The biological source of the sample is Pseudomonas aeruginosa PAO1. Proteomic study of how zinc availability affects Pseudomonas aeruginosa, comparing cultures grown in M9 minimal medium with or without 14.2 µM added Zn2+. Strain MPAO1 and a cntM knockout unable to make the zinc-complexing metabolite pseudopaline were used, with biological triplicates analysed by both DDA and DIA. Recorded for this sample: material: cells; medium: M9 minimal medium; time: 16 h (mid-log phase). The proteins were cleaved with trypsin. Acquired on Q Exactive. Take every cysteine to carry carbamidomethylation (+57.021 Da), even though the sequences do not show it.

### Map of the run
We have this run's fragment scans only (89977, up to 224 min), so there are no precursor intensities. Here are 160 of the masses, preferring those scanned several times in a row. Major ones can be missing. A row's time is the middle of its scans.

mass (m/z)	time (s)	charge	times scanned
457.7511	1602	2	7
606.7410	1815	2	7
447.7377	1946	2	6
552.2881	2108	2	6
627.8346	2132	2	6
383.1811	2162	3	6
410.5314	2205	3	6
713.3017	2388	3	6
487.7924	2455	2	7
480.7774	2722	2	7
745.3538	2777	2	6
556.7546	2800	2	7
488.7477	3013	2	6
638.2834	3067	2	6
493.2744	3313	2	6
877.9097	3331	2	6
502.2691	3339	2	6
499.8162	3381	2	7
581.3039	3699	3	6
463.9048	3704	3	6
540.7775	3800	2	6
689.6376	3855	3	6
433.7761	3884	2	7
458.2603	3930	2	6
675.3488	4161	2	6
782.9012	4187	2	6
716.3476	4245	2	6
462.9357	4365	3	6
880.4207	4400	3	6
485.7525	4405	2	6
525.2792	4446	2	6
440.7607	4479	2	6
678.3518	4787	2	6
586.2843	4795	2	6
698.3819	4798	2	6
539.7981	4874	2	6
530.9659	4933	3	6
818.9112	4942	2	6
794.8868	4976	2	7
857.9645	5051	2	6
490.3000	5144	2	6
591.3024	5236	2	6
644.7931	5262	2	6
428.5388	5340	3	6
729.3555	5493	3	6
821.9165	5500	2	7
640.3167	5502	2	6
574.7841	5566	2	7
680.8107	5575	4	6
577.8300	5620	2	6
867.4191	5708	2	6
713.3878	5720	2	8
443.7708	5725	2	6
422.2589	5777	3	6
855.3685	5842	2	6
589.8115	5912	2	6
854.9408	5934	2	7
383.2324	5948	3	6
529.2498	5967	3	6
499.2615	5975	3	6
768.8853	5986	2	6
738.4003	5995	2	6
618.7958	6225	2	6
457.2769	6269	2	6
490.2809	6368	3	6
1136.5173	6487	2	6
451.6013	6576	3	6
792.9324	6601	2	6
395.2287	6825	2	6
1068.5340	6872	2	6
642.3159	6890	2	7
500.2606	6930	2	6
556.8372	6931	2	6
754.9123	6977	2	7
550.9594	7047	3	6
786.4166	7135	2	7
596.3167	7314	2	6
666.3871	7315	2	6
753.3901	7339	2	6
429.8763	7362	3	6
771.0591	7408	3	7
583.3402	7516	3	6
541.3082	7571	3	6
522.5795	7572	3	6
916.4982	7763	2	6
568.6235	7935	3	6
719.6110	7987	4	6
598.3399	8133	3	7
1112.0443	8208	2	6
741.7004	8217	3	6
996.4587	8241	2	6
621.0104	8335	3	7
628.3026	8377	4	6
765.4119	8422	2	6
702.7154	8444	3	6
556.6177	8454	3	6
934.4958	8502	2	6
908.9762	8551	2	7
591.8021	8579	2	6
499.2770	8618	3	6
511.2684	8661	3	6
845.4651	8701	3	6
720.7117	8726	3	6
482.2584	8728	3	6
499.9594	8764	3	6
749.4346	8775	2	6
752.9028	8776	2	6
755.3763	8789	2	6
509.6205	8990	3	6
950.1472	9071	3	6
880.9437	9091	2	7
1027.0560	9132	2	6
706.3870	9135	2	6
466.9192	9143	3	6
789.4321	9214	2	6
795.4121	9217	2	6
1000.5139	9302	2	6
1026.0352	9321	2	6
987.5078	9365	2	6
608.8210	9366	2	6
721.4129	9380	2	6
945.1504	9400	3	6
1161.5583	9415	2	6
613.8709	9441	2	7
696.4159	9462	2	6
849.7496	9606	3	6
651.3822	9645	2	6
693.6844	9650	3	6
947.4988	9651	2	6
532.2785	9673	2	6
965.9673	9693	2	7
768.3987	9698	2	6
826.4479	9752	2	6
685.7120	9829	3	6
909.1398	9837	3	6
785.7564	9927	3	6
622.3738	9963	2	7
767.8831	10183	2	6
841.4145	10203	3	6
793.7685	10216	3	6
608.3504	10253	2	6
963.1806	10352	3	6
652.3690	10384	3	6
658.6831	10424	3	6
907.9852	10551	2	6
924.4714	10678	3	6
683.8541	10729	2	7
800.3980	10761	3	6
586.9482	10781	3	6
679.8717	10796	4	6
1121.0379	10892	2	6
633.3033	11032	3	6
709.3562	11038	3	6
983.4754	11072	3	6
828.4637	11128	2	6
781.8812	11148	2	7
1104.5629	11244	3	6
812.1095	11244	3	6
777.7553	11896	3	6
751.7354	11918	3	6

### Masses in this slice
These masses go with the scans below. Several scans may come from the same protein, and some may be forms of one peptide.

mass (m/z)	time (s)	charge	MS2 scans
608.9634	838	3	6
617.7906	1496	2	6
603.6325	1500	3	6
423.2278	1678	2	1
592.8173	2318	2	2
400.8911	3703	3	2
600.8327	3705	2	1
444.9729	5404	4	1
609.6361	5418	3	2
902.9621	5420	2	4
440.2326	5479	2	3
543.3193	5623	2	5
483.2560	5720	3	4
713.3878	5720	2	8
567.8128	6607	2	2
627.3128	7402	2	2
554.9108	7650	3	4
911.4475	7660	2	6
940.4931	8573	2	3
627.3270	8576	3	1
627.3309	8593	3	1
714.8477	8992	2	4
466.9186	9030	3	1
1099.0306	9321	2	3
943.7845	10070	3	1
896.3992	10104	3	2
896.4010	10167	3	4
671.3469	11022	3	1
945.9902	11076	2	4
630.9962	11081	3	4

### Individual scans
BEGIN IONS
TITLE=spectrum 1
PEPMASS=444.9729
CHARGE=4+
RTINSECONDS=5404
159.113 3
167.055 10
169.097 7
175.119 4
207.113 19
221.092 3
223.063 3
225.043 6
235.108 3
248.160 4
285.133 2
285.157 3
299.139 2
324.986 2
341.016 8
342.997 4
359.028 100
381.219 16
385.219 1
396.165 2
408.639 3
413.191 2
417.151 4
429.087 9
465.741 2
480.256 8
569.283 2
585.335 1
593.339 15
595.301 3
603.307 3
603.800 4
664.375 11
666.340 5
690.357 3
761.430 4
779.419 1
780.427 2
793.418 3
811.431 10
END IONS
Fragment ions: a2 (207.113) | b2 (235.108) | y2 (248.160) | y3 (385.219) | y8-H2O++ (465.741) | y14+++ (569.283) | y5 (585.335) | y10-H2O++ (603.307) | y10-NH3++ (603.800) | y12++ (690.357) | y7-H2O (793.418) | y7 (811.431)
Rank 1: AYYGVQFHPEVTHTK (confident, 99%)
From: GMP synthase [glutamine-hydrolyzing] (guaA, Q9HXM6)

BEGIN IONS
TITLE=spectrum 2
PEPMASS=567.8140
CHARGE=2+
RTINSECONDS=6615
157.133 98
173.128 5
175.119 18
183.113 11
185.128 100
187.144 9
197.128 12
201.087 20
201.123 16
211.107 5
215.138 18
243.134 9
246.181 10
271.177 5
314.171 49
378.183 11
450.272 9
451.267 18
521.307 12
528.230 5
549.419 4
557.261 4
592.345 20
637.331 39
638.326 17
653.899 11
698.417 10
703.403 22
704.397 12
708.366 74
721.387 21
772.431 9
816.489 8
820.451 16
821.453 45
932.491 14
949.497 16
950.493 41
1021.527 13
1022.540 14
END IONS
Fragment ions: a2 (157.133) | y1 (175.119) | b2 (185.128) | int(AE) (201.087) | int(EI-CO) (215.138) | int(EI) (243.134) | y2-NH3 (271.177) | b3 (314.171) | y3 (451.267) | y5 (637.331) | y6 (708.366) | y7 (821.453) | y8-H2O (932.491) | y8 (950.493) | y9 (1021.527)
Rank 1: LAEIAGEYLR (fairly confident, 85%)
From: Single-stranded DNA-binding protein (ssb, P40947)

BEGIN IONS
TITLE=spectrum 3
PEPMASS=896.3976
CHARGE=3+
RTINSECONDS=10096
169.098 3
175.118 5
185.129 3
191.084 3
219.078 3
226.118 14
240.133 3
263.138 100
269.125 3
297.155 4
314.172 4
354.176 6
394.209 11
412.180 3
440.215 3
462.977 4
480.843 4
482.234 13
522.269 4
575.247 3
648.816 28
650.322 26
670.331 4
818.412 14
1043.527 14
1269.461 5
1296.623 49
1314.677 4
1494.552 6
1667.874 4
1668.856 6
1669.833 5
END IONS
Fragment ions: b2 (169.098) | int(PQ) (226.118) | y2 (263.138) | int(APQ) (297.155) | int(PQQ) (354.176) | b4 (394.209) | int(PAQD) (412.180) | int(PQQQ) (482.234) | b5 (522.269) | int(PAQDY) (575.247) | b6 (650.322) | b8 (818.412) | b10 (1043.527)
Rank 1: PAPQQQPAPQPAQDYDSFDDDIPF (fairly confident, 90%)
From: Single-stranded DNA-binding protein (ssb, P40947)

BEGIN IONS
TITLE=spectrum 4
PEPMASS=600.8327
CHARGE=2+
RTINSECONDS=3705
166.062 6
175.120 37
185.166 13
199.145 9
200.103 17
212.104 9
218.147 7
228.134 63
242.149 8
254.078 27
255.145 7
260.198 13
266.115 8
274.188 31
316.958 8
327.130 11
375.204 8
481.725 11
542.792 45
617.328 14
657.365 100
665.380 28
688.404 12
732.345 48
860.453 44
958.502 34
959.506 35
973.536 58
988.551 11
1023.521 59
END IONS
Fragment ions: y1 (175.120) | b2 (228.134) | int(QL) (242.149) | y3 (375.204) | y9-NH3++ (542.792) | y5 (617.328) | y6 (732.345) | y7 (860.453) | y8 (973.536)
Rank 1: VQLKDEIAER (confident, 99%)
From: DUF465 domain-containing protein (PA4611, Q9HVH9)

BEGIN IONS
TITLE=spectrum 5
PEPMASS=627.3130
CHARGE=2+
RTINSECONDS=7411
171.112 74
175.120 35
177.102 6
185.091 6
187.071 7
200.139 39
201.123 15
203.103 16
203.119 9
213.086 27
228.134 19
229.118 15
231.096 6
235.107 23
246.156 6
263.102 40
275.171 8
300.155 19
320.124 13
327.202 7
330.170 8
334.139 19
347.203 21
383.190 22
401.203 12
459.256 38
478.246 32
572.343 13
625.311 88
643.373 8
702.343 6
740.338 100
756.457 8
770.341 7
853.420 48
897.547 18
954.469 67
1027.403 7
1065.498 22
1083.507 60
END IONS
Fragment ions: b2 (171.112) | y1 (175.120) | int(VE-CO) (201.123) | int(ET-CO) (203.103) | int(ET-H2O) (213.086) | int(VE) (229.118) | int(ET) (231.096) | int(DF-CO) (235.107) | y2 (246.156) | int(DF) (263.102) | b3 (300.155) | y3 (347.203) | b4-H2O (383.190) | b4 (401.203) | y4 (478.246) | y5 (625.311) | y6 (740.338) | y7 (853.420) | y8 (954.469) | y9-H2O (1065.498) | y9 (1083.507)
Rank 1: AVETIDFMTAR (confident, 99%)
From: GMP synthase [glutamine-hydrolyzing] (guaA, Q9HXM6)

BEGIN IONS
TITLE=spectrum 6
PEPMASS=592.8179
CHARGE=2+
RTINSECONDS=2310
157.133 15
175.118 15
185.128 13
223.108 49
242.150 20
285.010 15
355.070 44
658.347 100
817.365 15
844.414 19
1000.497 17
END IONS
Fragment ions: a2 (157.133) | y1 (175.118) | b2 (185.128) | b3 (242.150) | y5 (658.347) | y7 (844.414) | y9 (1000.497)
Rank 1: LAGVADPEEKR (confident, 99%)
From: GMP synthase [glutamine-hydrolyzing] (guaA, Q9HXM6)

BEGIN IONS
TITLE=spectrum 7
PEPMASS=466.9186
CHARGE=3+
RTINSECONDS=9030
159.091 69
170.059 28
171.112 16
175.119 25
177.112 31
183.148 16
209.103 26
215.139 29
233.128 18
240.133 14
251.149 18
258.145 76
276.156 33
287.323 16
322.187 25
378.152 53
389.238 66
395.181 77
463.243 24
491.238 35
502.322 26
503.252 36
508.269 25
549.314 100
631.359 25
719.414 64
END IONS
Fragment ions: Imm-W (159.091) | int(AH) (209.103) | int(HL) (251.149) | y2-H2O (258.145) | y2 (276.156) | int(AHL) (322.187) | y3 (389.238) | b3 (395.181) | y4 (502.322) | int(LPYE) (503.252) | b4 (508.269) | y5 (631.359)
Rank 1: WAHLPYELLEK (confident, 99%)
From: GMP synthase [glutamine-hydrolyzing] (guaA, Q9HXM6)

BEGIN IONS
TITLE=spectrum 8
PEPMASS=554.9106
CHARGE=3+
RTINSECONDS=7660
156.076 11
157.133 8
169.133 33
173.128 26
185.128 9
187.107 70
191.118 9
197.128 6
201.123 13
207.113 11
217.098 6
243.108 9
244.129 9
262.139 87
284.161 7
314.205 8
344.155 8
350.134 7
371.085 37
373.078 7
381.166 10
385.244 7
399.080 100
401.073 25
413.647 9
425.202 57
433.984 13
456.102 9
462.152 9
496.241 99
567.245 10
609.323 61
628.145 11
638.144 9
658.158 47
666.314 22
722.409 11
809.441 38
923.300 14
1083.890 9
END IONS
Fragment ions: -
Rank 1: no confident match

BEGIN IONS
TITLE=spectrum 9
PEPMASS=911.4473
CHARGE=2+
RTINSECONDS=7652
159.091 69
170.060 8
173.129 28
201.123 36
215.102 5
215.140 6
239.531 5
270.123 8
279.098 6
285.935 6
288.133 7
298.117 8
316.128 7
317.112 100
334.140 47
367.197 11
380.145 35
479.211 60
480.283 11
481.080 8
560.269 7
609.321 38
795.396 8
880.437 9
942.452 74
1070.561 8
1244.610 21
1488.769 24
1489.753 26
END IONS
Fragment ions: Imm-W (159.091) | a2 (173.129) | b2 (201.123) | int(DV) (215.102) | int(TI) (215.140) | int(YD) (279.098) | y2-H2O (316.128) | y2 (334.140) | int(PPAT) (367.197) | int(TYD) (380.145) | b4 (479.211) | int(PPATI) (480.283) | b5-H2O (560.269) | int(PPATIE) (609.321) | b8 (880.437) | y8 (942.452) | y9 (1070.561) | y11 (1244.610) | b14 (1488.769)
Rank 1: VTYDVSSKPPATIEWE (fairly confident, 90%)
From: GMP synthase [glutamine-hydrolyzing] (guaA, Q9HXM6)

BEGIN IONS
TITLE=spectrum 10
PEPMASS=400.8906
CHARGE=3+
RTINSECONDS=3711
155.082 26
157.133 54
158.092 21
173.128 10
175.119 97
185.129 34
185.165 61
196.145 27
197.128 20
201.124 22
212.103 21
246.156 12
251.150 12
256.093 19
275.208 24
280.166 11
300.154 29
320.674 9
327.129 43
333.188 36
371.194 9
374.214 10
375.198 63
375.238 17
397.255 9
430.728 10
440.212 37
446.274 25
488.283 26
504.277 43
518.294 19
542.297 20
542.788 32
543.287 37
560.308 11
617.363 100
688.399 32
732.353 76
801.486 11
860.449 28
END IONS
The same neutral mass as scan 4, in a different charge state and at about the same time. The peaks in common include scan 4's y1, y3, y6 and y7.
Fragment ions: y1-NH3 (158.092) | y1 (175.119) | y3 (375.198) | y7++ (430.728) | y4 (488.283) | y9-H2O++ (542.297) | y9-NH3++ (542.788) | y9-NH3++ 13C (543.287) | y6 (732.353) | y7 (860.449)
Rank 1: VQLKDEIAER (confident, 99%)
From: DUF465 domain-containing protein (PA4611, Q9HVH9)

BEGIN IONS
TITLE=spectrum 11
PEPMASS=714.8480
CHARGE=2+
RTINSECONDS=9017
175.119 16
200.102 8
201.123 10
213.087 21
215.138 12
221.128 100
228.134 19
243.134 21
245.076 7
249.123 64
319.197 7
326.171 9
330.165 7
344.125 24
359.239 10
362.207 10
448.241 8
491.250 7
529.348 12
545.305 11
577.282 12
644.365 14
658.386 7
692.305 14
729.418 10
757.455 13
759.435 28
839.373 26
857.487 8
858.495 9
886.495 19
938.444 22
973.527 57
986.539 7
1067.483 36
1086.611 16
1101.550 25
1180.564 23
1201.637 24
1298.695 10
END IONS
Fragment ions: int(IE-CO) (215.138) | a2 (221.128) | int(IE) (243.134) | int(DE) (245.076) | b2 (249.123) | y3 (319.197) | b3 (362.207) | y4 (448.241) | b4 (491.250) | y5 (577.282) | y6 (692.305) | y7 (839.373) | y8 (938.444) | y9 (1067.483) | y10 (1180.564)
Rank 1: TFIEVFDEEATK (confident, 99%)
From: GMP synthase [glutamine-hydrolyzing] (guaA, Q9HXM6)

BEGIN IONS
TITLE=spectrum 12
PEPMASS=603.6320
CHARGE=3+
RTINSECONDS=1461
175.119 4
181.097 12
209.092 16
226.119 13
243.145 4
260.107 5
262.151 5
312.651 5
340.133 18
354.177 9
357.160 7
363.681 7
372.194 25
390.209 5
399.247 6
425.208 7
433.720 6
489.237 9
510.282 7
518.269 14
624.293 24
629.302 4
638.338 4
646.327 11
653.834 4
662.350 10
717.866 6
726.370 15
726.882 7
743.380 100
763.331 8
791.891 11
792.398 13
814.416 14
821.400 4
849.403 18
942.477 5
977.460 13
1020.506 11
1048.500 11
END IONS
Fragment ions: y1 (175.119) | b2-H2O (209.092) | int(PQ) (226.119) | int(MQ) (260.107) | y2 (262.151) | b5-H2O++ (312.651) | b3-H2O (340.133) | int(PQQ) (354.177) | int(PMQ) (357.160) | y6-NH3++ (363.681) | y6++ (372.194) | y3 (390.209) | b7-H2O++ (425.208) | b8-H2O++ (489.237) | int(QRPQ) (510.282) | y4 (518.269) | b5-H2O (624.293) | y5-NH3 (629.302) | y5 (646.327) | y11-NH3++ (653.834) | y11++ (662.350) | y12-NH3++ (717.866) | y12++ (726.370) | y6 (743.380) | y13++ (791.891) | y13++ 13C (792.398) | y7 (814.416) | b7-H2O (849.403) | y8 (942.477) | b8-H2O (977.460) | b9-H2O (1048.500)
Rank 1: EPMQRPQQAPQQQSR (confident, 99%)
From: Single-stranded DNA-binding protein (ssb, P40947)

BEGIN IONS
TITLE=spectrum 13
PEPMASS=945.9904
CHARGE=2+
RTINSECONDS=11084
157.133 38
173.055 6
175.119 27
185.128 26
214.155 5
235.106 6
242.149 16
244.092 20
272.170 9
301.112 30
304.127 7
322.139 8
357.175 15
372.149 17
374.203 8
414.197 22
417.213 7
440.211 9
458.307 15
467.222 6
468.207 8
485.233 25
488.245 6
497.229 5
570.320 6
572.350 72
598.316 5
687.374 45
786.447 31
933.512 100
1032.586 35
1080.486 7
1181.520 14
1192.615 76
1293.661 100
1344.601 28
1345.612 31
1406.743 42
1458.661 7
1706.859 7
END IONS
Fragment ions: a2 (157.133) | int(GD) (173.055) | y1 (175.119) | b2 (185.128) | a3 (214.155) | b3 (242.149) | int(DQ) (244.092) | int(GDQ) (301.112) | b4 (357.175) | int(IGDQ) (414.197) | y4 (458.307) | b5-H2O (467.222) | b5-NH3 (468.207) | b5 (485.233) | a6 (570.320) | y5 (572.350) | b6 (598.316) | y6 (687.374) | y7 (786.447) | y8 (933.512) | y9 (1032.586) | y10 (1192.615) | y11 (1293.661) | y12 (1406.743) | y15 (1706.859)
Rank 1: AIGDQLTCVFVDNGLLR (confident, 99%)
From: GMP synthase [glutamine-hydrolyzing] (guaA, Q9HXM6)
Looks chimeric with: YASLIYTGYWWSPER (2+), giving b2 (235.106) | b3 (322.139) | y4 (488.245) | y8 (1080.486) | y10 (1344.601)

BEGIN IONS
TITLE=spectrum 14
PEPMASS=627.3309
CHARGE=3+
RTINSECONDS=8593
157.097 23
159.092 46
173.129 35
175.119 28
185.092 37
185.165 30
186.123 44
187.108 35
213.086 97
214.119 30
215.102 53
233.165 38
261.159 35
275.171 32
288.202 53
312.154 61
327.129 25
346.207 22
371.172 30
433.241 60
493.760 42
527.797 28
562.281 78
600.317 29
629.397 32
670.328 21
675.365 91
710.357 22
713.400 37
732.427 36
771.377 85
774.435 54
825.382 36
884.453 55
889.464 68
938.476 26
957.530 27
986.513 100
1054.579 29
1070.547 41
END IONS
Fragment ions: a2 (233.165) | b2 (261.159) | y3 (275.171) | int(PDV) (312.154) | y4 (346.207) | y5 (433.241) | y10++ (493.760) | y6 (562.281) | b6-H2O (600.317) | y7 (675.365) | b7-H2O (713.400) | y8 (774.435) | y9 (889.464) | y10 (986.513)
Rank 1: FLAQGTIYPDVIESAGAK (confident, 99%)
From: GMP synthase [glutamine-hydrolyzing] (guaA, Q9HXM6)

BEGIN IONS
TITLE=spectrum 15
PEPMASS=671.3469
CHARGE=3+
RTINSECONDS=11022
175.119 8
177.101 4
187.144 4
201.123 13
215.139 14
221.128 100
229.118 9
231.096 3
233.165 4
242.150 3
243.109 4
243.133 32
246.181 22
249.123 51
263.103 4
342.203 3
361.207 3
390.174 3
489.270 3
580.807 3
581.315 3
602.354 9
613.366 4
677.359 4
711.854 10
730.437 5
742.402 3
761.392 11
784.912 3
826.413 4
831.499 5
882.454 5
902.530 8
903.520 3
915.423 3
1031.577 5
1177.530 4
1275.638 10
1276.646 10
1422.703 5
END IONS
Against scan 11, the neutral mass is about 583.34 Da heavier. Recurring here: that scan's b2. Shifted by that mass: that scan's y3 to 902.530 (y8 here), y4 to 1031.577 (y9 here), y6 to 1275.638 (y11 here), y7 to 1422.703 (y12 here).
Fragment ions: int(EV-CO) (201.123) | int(IE-CO) (215.139) | a2 (221.128) | int(EV) (229.118) | int(LQ) (242.150) | int(IE) (243.133) | y2 (246.181) | b2 (249.123) | int(FD) (263.103) | int(IEV) (342.203) | y3 (361.207) | y4 (489.270) | y10++ (580.807) | y5 (602.354) | y12++ (711.854) | y6 (730.437) | y13++ (761.392) | b14++ (826.413) | y7 (831.499) | y15++ (882.454) | y8 (902.530) | y9 (1031.577) | y11 (1275.638) | y11 13C (1276.646) | y12 (1422.703)
Rank 1: TFIEVFDEEATKLQDVK (confident, 99%)
From: GMP synthase [glutamine-hydrolyzing] (guaA, Q9HXM6)

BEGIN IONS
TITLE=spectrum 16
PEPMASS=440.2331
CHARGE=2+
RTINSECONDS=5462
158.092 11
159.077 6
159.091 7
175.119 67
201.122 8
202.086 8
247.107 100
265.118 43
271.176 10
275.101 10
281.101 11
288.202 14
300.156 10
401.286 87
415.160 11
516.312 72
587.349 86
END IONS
Fragment ions: y1-NH3 (158.092) | y1 (175.119) | a2 (265.118) | y2-NH3 (271.176) | b2-H2O (275.101) | y2 (288.202) | int(ADL) (300.156) | y3 (401.286) | y4 (516.312) | y5 (587.349)
Rank 1: EYADLLR (confident, 99%)
From: GMP synthase [glutamine-hydrolyzing] (guaA, Q9HXM6)

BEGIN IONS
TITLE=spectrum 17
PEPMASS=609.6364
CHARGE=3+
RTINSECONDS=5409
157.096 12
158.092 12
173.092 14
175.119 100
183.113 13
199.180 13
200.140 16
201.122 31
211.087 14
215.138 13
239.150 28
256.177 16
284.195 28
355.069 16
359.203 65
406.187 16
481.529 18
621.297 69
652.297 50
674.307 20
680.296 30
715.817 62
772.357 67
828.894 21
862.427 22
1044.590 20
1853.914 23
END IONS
Fragment ions: y1-NH3 (158.092) | y1 (175.119) | b3 (284.195) | y3 (359.203) | y7++ (406.187) | y6 (674.307) | y13++ (680.296) | y14++ (715.817) | y15++ (772.357) | y16++ (828.894)
Rank 1: GIILAGGPESVHEADSPR with a sodium ion in place of a proton (+21.982 Da) (unlocalised) (tentative, 40%)
From: GMP synthase [glutamine-hydrolyzing] (guaA, Q9HXM6), if the peptide is right

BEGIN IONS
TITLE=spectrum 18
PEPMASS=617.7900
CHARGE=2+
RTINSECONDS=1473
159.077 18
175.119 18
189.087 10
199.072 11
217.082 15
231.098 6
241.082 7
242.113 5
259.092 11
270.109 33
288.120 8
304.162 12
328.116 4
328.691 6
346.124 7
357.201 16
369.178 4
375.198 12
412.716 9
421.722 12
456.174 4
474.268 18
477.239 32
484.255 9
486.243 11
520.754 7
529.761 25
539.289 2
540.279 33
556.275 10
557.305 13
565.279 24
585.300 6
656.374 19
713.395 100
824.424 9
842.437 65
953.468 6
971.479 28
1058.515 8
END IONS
Fragment ions: -
Rank 1: no confident match

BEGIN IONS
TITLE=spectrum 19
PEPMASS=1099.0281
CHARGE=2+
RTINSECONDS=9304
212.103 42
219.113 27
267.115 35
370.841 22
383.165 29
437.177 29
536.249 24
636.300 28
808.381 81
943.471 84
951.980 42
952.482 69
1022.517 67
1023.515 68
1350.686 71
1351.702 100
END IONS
Fragment ions: int(PN) (212.103) | a2 (267.115) | int(PNGN) (383.165) | y5 (636.300) | y7 (808.381) | y18-NH3++ (943.471) | y18++ (951.980) | y18++ 13C (952.482) | y9 (1022.517) | y9 13C (1023.515) | y12 (1350.686)
Rank 1: YMPNGNAVTNITLATSESWK (fairly confident, 90%)
From: Single-stranded DNA-binding protein (ssb, P40947)

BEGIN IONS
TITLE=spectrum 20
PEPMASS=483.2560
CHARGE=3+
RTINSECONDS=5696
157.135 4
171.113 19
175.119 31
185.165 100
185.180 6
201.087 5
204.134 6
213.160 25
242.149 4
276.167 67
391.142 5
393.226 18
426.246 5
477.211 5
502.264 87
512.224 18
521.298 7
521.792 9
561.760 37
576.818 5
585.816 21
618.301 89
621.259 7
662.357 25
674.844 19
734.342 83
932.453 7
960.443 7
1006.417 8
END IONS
Fragment ions: y1 (175.119) | a2 (185.165) | b2 (213.160) | y2 (276.167) | y4 (502.264) | y10++ (512.224) | y11++ (561.760) | y12++ (618.301) | y5-H2O (621.259) | y13++ (674.844) | y10-NH3 (1006.417)
Rank 1: VILVGNVGGDPETR with a sodium ion in place of a proton (+21.982 Da) (unlocalised) (fairly confident, 90%)
From: Single-stranded DNA-binding protein (ssb, P40947)

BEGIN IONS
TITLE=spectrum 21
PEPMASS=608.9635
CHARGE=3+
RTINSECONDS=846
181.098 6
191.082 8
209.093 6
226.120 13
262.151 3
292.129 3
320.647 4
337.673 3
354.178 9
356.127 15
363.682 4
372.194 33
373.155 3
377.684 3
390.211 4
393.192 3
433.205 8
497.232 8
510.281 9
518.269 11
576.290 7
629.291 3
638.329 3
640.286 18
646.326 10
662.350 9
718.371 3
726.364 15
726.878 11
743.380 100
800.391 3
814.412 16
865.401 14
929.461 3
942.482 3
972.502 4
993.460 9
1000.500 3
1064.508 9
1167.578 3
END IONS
Relative to scan 12, the neutral mass is about 15.99 Da heavier. Recurring here: scan 12's y3, y4, y5, y6, y6++, y7, y8 and y11++.
Fragment ions: b2-H2O (209.093) | int(PQ) (226.120) | y2 (262.151) | b5-H2O++ (320.647) | int(PQQ) (354.178) | b3-H2O (356.127) | y6-NH3++ (363.682) | y6++ (372.194) | int(PM[Oxidation]Q) (373.155) | y3 (390.211) | b7-H2O++ (433.205) | b8-H2O++ (497.232) | int(QRPQ) (510.281) | y4 (518.269) | y5-NH3 (629.291) | b5-H2O (640.286) | y5 (646.326) | y11++ (662.350) | y6 (743.380) | y7 (814.412) | b7-H2O (865.401) | y8 (942.482) | b8-H2O (993.460) | b9-H2O (1064.508) | y10 (1167.578)
Rank 1: EPM[Oxidation]QRPQQAPQQQSR (confident, 99%)
From: Single-stranded DNA-binding protein (ssb, P40947)

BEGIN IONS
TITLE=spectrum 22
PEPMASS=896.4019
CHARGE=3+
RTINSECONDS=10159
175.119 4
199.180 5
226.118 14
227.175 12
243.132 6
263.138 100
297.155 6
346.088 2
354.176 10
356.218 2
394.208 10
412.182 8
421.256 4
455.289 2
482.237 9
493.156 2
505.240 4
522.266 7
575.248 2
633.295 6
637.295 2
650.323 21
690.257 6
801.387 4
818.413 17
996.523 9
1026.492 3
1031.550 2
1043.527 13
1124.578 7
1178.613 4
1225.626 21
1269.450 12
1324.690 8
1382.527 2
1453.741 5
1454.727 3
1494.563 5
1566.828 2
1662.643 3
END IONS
Same precursor as scan 3. The peaks in common include scan 3's b4, b5, b6, b8, b10 and y2.
Fragment ions: int(PQ) (226.118) | y2 (263.138) | int(APQ) (297.155) | int(DDD) (346.088) | int(PQQ) (354.176) | b4 (394.208) | int(PAQD) (412.182) | int(PQQQ) (482.237) | int(FDDD) (493.156) | b5-NH3 (505.240) | b5 (522.266) | int(PAQDY) (575.248) | b6-NH3 (633.295) | int(PQPAQD) (637.295) | b6 (650.323) | b8-NH3 (801.387) | b8 (818.413) | b10-NH3 (1026.492) | b10 (1043.527)
Rank 1: PAPQQQPAPQPAQDYDSFDDDIPF (fairly confident, 90%)
From: Single-stranded DNA-binding protein (ssb, P40947)

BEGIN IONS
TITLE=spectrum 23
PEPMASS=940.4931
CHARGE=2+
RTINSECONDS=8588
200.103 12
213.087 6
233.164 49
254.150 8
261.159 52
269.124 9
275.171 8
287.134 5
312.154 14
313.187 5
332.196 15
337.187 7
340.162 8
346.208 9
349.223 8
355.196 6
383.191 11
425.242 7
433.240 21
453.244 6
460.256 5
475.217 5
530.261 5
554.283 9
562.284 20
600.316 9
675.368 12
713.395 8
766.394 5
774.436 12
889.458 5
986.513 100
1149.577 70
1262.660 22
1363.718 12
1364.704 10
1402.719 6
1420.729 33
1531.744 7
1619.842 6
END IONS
Same neutral mass as scan 14, in a different charge state and at about the same time. The peaks in common include that scan's y3, y4, y5, y6, y7, y8, y9 and y10.
Fragment ions: int(AQ) (200.103) | int(PD) (213.087) | a2 (233.164) | b2 (261.159) | int(QGT-H2O) (269.124) | y3 (275.171) | int(QGT) (287.134) | int(PDV) (312.154) | int(LAQ) (313.187) | b3 (332.196) | y4 (346.208) | y5 (433.240) | b4 (460.256) | int(YPDV) (475.217) | int(PDVIE) (554.283) | y6 (562.284) | b6-H2O (600.316) | y7 (675.368) | b7-H2O (713.395) | y8 (774.436) | y9 (889.458) | y10 (986.513) | y11 (1149.577) | y12 (1262.660) | y13 (1363.718) | y14-H2O (1402.719) | y14 (1420.729)
Rank 1: FLAQGTIYPDVIESAGAK (confident, 99%)
From: GMP synthase [glutamine-hydrolyzing] (guaA, Q9HXM6)

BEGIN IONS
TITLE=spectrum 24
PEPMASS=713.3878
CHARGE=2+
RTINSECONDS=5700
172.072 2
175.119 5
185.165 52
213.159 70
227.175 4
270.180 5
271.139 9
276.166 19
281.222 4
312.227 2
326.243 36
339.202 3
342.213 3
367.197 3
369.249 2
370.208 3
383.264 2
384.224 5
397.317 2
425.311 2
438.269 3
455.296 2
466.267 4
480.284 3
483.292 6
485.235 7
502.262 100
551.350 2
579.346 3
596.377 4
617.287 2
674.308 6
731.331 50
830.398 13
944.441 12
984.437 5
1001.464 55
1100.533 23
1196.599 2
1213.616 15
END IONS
Against scan 20, this peptide measures about 21.99 Da lighter. Shared peaks include that scan's b2, y1, y2 and y4.
Fragment ions: int(GN) (172.072) | y1 (175.119) | a2 (185.165) | b2 (213.159) | int(IL) (227.175) | int(LVG) (270.180) | int(VGN) (271.139) | y2 (276.166) | b3 (326.243) | int(VGNV) (370.208) | int(ILVG) (383.264) | int(LVGN) (384.224) | a4 (397.317) | b4 (425.311) | y4-NH3 (485.235) | y4 (502.262) | b6-NH3 (579.346) | b6 (596.377) | y5 (617.287) | y6 (674.308) | y7 (731.331) | y8 (830.398) | y9 (944.441) | y10-NH3 (984.437) | y10 (1001.464) | y11 (1100.533) | y12-NH3 (1196.599) | y12 (1213.616)
Rank 1: VILVGNVGGDPETR (confident, 99%)
From: Single-stranded DNA-binding protein (ssb, P40947)

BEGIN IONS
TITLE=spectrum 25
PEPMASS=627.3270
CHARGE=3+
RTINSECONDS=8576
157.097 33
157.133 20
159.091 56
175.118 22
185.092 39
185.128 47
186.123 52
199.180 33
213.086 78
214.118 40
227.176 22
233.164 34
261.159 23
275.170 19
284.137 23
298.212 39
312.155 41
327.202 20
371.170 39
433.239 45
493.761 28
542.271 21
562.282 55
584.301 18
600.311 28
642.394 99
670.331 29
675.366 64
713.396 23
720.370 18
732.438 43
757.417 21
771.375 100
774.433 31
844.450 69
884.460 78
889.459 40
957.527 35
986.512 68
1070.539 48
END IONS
Same precursor as scan 14 and at about the same time. Shared peaks include scan 14's y3, y5, y6, y7, y8, y9, y10 and y10++.
Fragment ions: a2 (233.164) | b2 (261.159) | y3 (275.170) | int(PDV) (312.155) | y5 (433.239) | y10++ (493.761) | y6 (562.282) | b6-H2O (600.311) | y7 (675.366) | b7-H2O (713.396) | y8 (774.433) | y9 (889.459) | y10 (986.512)
Rank 1: FLAQGTIYPDVIESAGAK (fairly confident, 90%)
From: GMP synthase [glutamine-hydrolyzing] (guaA, Q9HXM6)
Looks chimeric with: LALLSDPVALSR (2+), giving y1 (175.118) | b2 (185.128) | b3 (298.212) | y6 (642.394) | y7 (757.417) | y8 (844.450) | y9 (957.527)

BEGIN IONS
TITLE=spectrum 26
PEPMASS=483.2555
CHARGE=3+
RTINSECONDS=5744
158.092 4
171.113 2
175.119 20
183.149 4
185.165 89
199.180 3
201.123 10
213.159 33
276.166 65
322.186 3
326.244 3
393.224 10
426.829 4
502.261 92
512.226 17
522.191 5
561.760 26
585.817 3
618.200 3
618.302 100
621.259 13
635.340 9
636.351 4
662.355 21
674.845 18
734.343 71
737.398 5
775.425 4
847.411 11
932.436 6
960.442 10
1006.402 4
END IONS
Same precursor as scan 20. Recurring here: that scan's b2, y1, y2, y4, y10++, y11++, y12++ and y13++.
Fragment ions: y1-NH3 (158.092) | y1 (175.119) | a2 (185.165) | b2 (213.159) | y2 (276.166) | b3 (326.244) | y4 (502.261) | y10++ (512.226) | y11++ (561.760) | y12++ (618.302) | y5-H2O (621.259) | y13++ (674.845)
Rank 1: VILVGNVGGDPETR with a sodium ion in place of a proton (+21.982 Da) (unlocalised) (fairly confident, 90%)
From: Single-stranded DNA-binding protein (ssb, P40947)

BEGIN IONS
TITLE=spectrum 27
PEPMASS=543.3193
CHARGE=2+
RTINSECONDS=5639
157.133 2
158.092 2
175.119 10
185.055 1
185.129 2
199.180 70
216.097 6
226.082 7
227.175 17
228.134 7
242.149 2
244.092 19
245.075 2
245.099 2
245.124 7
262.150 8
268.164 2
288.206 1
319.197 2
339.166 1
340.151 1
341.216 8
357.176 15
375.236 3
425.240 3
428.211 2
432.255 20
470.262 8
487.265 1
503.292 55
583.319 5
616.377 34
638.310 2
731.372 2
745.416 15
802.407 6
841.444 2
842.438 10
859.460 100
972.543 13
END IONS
Fragment ions: int(IA-CO) (157.133) | y1-NH3 (158.092) | y1 (175.119) | int(IA) (185.129) | a2 (199.180) | int(NE-CO) (216.097) | int(NE-H2O) (226.082) | b2 (227.175) | int(IN) (228.134) | int(IAG) (242.149) | int(NE) (244.092) | y2-NH3 (245.124) | y2 (262.150) | int(INE-H2O) (339.166) | b3 (341.216) | int(INE) (357.176) | y3 (375.236) | int(NEIA) (428.211) | y4 (432.255) | b4 (470.262) | y5 (503.292) | y6 (616.377) | y7 (745.416) | y8-H2O (841.444) | y8-NH3 (842.438) | y8 (859.460) | y9 (972.543)
Rank 1: IINEIAGISR (confident, 99%)
From: GMP synthase [glutamine-hydrolyzing] (guaA, Q9HXM6)

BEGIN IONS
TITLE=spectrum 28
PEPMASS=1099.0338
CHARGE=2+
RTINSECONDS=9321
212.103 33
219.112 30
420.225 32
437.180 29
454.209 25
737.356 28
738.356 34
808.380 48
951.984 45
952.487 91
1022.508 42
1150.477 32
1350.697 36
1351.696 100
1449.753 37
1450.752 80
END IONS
The same precursor as scan 19 and at about the same time. Shared peaks include that scan's y7, y9, y12 and y18++.
Fragment ions: y3 (420.225) | y6 (737.356) | y7 (808.380) | y18++ (951.984) | y18++ 13C (952.487) | y9 (1022.508) | y12 (1350.697) | y13 (1449.753)
Rank 1: YMPNGNAVTNITLATSESWK (fairly confident, 90%)
From: Single-stranded DNA-binding protein (ssb, P40947)

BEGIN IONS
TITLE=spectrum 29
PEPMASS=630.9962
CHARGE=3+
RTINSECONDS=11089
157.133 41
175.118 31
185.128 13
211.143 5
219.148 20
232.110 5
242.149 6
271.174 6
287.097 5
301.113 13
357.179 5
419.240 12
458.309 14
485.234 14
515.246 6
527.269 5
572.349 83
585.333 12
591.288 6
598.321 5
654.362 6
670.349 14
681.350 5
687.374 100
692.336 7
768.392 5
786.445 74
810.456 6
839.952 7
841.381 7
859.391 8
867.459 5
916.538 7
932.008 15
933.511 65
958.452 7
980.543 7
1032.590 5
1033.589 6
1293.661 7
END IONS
Same neutral mass as scan 13, in a different charge state and at about the same time. Recurring here: scan 13's y1, y4, y5, y6, y7, y8, y9 and y11.
Fragment ions: a2 (157.133) | y1 (175.118) | b2 (185.128) | b3 (242.149) | y2-NH3 (271.174) | int(DNG) (287.097) | int(GDQ) (301.113) | b4 (357.179) | y4 (458.309) | b5 (485.234) | y5 (572.349) | b6 (598.321) | y6-NH3 (670.349) | b7-H2O (681.350) | y6 (687.374) | y7 (786.445) | b8-H2O (841.381) | b8 (859.391) | y8 (933.511) | b9 (958.452) | y9 (1032.590) | y9 13C (1033.589) | y11 (1293.661)
Rank 1: AIGDQLTCVFVDNGLLR (confident, 99%)
From: GMP synthase [glutamine-hydrolyzing] (guaA, Q9HXM6)

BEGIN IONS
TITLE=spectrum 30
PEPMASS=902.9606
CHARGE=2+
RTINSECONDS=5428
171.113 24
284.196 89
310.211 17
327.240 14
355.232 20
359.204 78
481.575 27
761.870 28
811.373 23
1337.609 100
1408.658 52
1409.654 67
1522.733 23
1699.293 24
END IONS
Fragment ions: b2 (171.113) | b3 (284.196) | int(ILAG) (355.232) | y3 (359.204) | y7 (811.373) | y13 (1337.609) | y14 (1408.658) | y14 13C (1409.654)
Rank 1: GIILAGGPESVHEADSPR (fairly confident, 90%)
From: GMP synthase [glutamine-hydrolyzing] (guaA, Q9HXM6)

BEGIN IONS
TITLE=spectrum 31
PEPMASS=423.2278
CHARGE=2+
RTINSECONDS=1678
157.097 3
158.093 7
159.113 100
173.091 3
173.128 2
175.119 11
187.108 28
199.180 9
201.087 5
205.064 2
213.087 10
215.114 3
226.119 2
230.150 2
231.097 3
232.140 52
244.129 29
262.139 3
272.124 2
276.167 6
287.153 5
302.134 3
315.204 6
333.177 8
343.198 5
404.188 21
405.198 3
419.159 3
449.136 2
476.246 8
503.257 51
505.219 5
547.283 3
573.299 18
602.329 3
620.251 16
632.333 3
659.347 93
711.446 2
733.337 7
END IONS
Fragment ions: int(VG) (157.097) | y1-NH3 (158.093) | a2 (159.113) | y1 (175.119) | b2 (187.108) | y2-NH3 (215.114) | b3-H2O (226.119) | y2 (232.140) | b3 (244.129) | int(VGD) (272.124) | a4 (315.204) | b4 (343.198) | y4 (404.188) | y5 (503.257) | y6 (602.329) | y7 (659.347)
Rank 1: SVGVVGDGR (confident, 99%)
From: GMP synthase [glutamine-hydrolyzing] (guaA, Q9HXM6)

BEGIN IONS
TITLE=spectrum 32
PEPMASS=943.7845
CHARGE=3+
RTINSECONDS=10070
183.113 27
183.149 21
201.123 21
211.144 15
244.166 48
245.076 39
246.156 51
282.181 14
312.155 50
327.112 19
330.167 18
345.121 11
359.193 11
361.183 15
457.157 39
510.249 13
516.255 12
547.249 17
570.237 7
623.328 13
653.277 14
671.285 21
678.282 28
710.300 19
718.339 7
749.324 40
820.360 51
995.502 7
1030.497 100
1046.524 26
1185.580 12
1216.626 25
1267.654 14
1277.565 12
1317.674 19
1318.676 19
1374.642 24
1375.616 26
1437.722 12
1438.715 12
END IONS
Fragment ions: b2-H2O (183.113) | int(PI-CO) (183.149) | b2 (201.123) | int(PI) (211.144) | y2 (246.156) | int(PIA) (282.181) | b3-H2O (312.155) | int(PSC-H2O) (327.112) | b3 (330.167) | int(PSC) (345.121) | y3 (361.183) | int(PAGFH) (510.249) | y5 (547.249) | int(PAGFHI) (623.328) | y6 (678.282) | y7 (749.324) | y8 (820.360) | y10 (1030.497) | b12 (1267.654) | y12 (1277.565) | b14-H2O (1437.722) | b14-H2O 13C (1438.715)
Rank 1: VTEMPAGFHILASTPSCPIAAMADDAR (fairly confident, 90%)
From: GMP synthase [glutamine-hydrolyzing] (guaA, Q9HXM6)

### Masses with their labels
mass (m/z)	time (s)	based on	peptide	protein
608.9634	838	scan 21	EPM[Oxidation]QRPQQAPQQQSR	ssb
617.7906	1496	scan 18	unassigned	-
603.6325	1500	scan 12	EPMQRPQQAPQQQSR	ssb
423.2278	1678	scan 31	SVGVVGDGR	guaA
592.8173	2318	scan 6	LAGVADPEEKR	guaA
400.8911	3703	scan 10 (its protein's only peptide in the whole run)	VQLKDEIAER	DUF465 domain-containing protein (Q9HVH9) (rests on one peptide)
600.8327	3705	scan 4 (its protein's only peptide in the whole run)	VQLKDEIAER	DUF465 domain-containing protein (Q9HVH9) (rests on one peptide)
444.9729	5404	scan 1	AYYGVQFHPEVTHTK	guaA
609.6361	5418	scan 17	GIILAGGPESVHEADSPR + a sodium ion in place of a proton (+21.982 Da) (site open) (only a guess)	guaA, if the peptide is right
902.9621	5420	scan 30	GIILAGGPESVHEADSPR	guaA
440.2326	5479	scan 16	EYADLLR	guaA
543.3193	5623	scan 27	IINEIAGISR	guaA
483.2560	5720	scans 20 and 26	VILVGNVGGDPETR with a sodium ion in place of a proton (+21.982 Da); the site is not settled	ssb
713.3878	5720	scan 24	VILVGNVGGDPETR	ssb
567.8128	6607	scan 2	LAEIAGEYLR	ssb
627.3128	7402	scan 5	AVETIDFMTAR	guaA
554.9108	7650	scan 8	unassigned	-
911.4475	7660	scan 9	VTYDVSSKPPATIEWE	guaA
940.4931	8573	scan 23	FLAQGTIYPDVIESAGAK	guaA
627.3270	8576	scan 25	FLAQGTIYPDVIESAGAK	guaA
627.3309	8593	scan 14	FLAQGTIYPDVIESAGAK	guaA
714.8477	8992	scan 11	TFIEVFDEEATK	guaA
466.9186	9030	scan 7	WAHLPYELLEK	guaA
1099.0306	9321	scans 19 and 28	YMPNGNAVTNITLATSESWK	ssb
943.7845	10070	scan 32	VTEMPAGFHILASTPSCPIAAMADDAR	guaA
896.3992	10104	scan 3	PAPQQQPAPQPAQDYDSFDDDIPF	ssb
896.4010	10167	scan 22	PAPQQQPAPQPAQDYDSFDDDIPF	ssb
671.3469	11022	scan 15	TFIEVFDEEATKLQDVK	guaA
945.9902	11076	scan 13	AIGDQLTCVFVDNGLLR	guaA
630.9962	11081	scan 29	AIGDQLTCVFVDNGLLR	guaA

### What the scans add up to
- Scans 1, 5, 6, 7, 9, 11, 13, 14, 15, 16, 23, 25, 27, 29, 30, 31 and 32: 14 peptides of GMP synthase [glutamine-hydrolyzing] (guaA, Q9HXM6). These scans cover residues 53-70, 147-188, 250-266, 298-308, 314-348, 419-425, 456-464, 474-495 and 500-525 of its 525 residues. Scan 17 may belong here too.
- Scans 2, 3, 12, 19, 20, 21, 22, 24, 26 and 28: 5 peptides of Single-stranded DNA-binding protein (ssb, P40947). These scans cover residues 8-41, 63-72 and 127-165 of its 165 residues.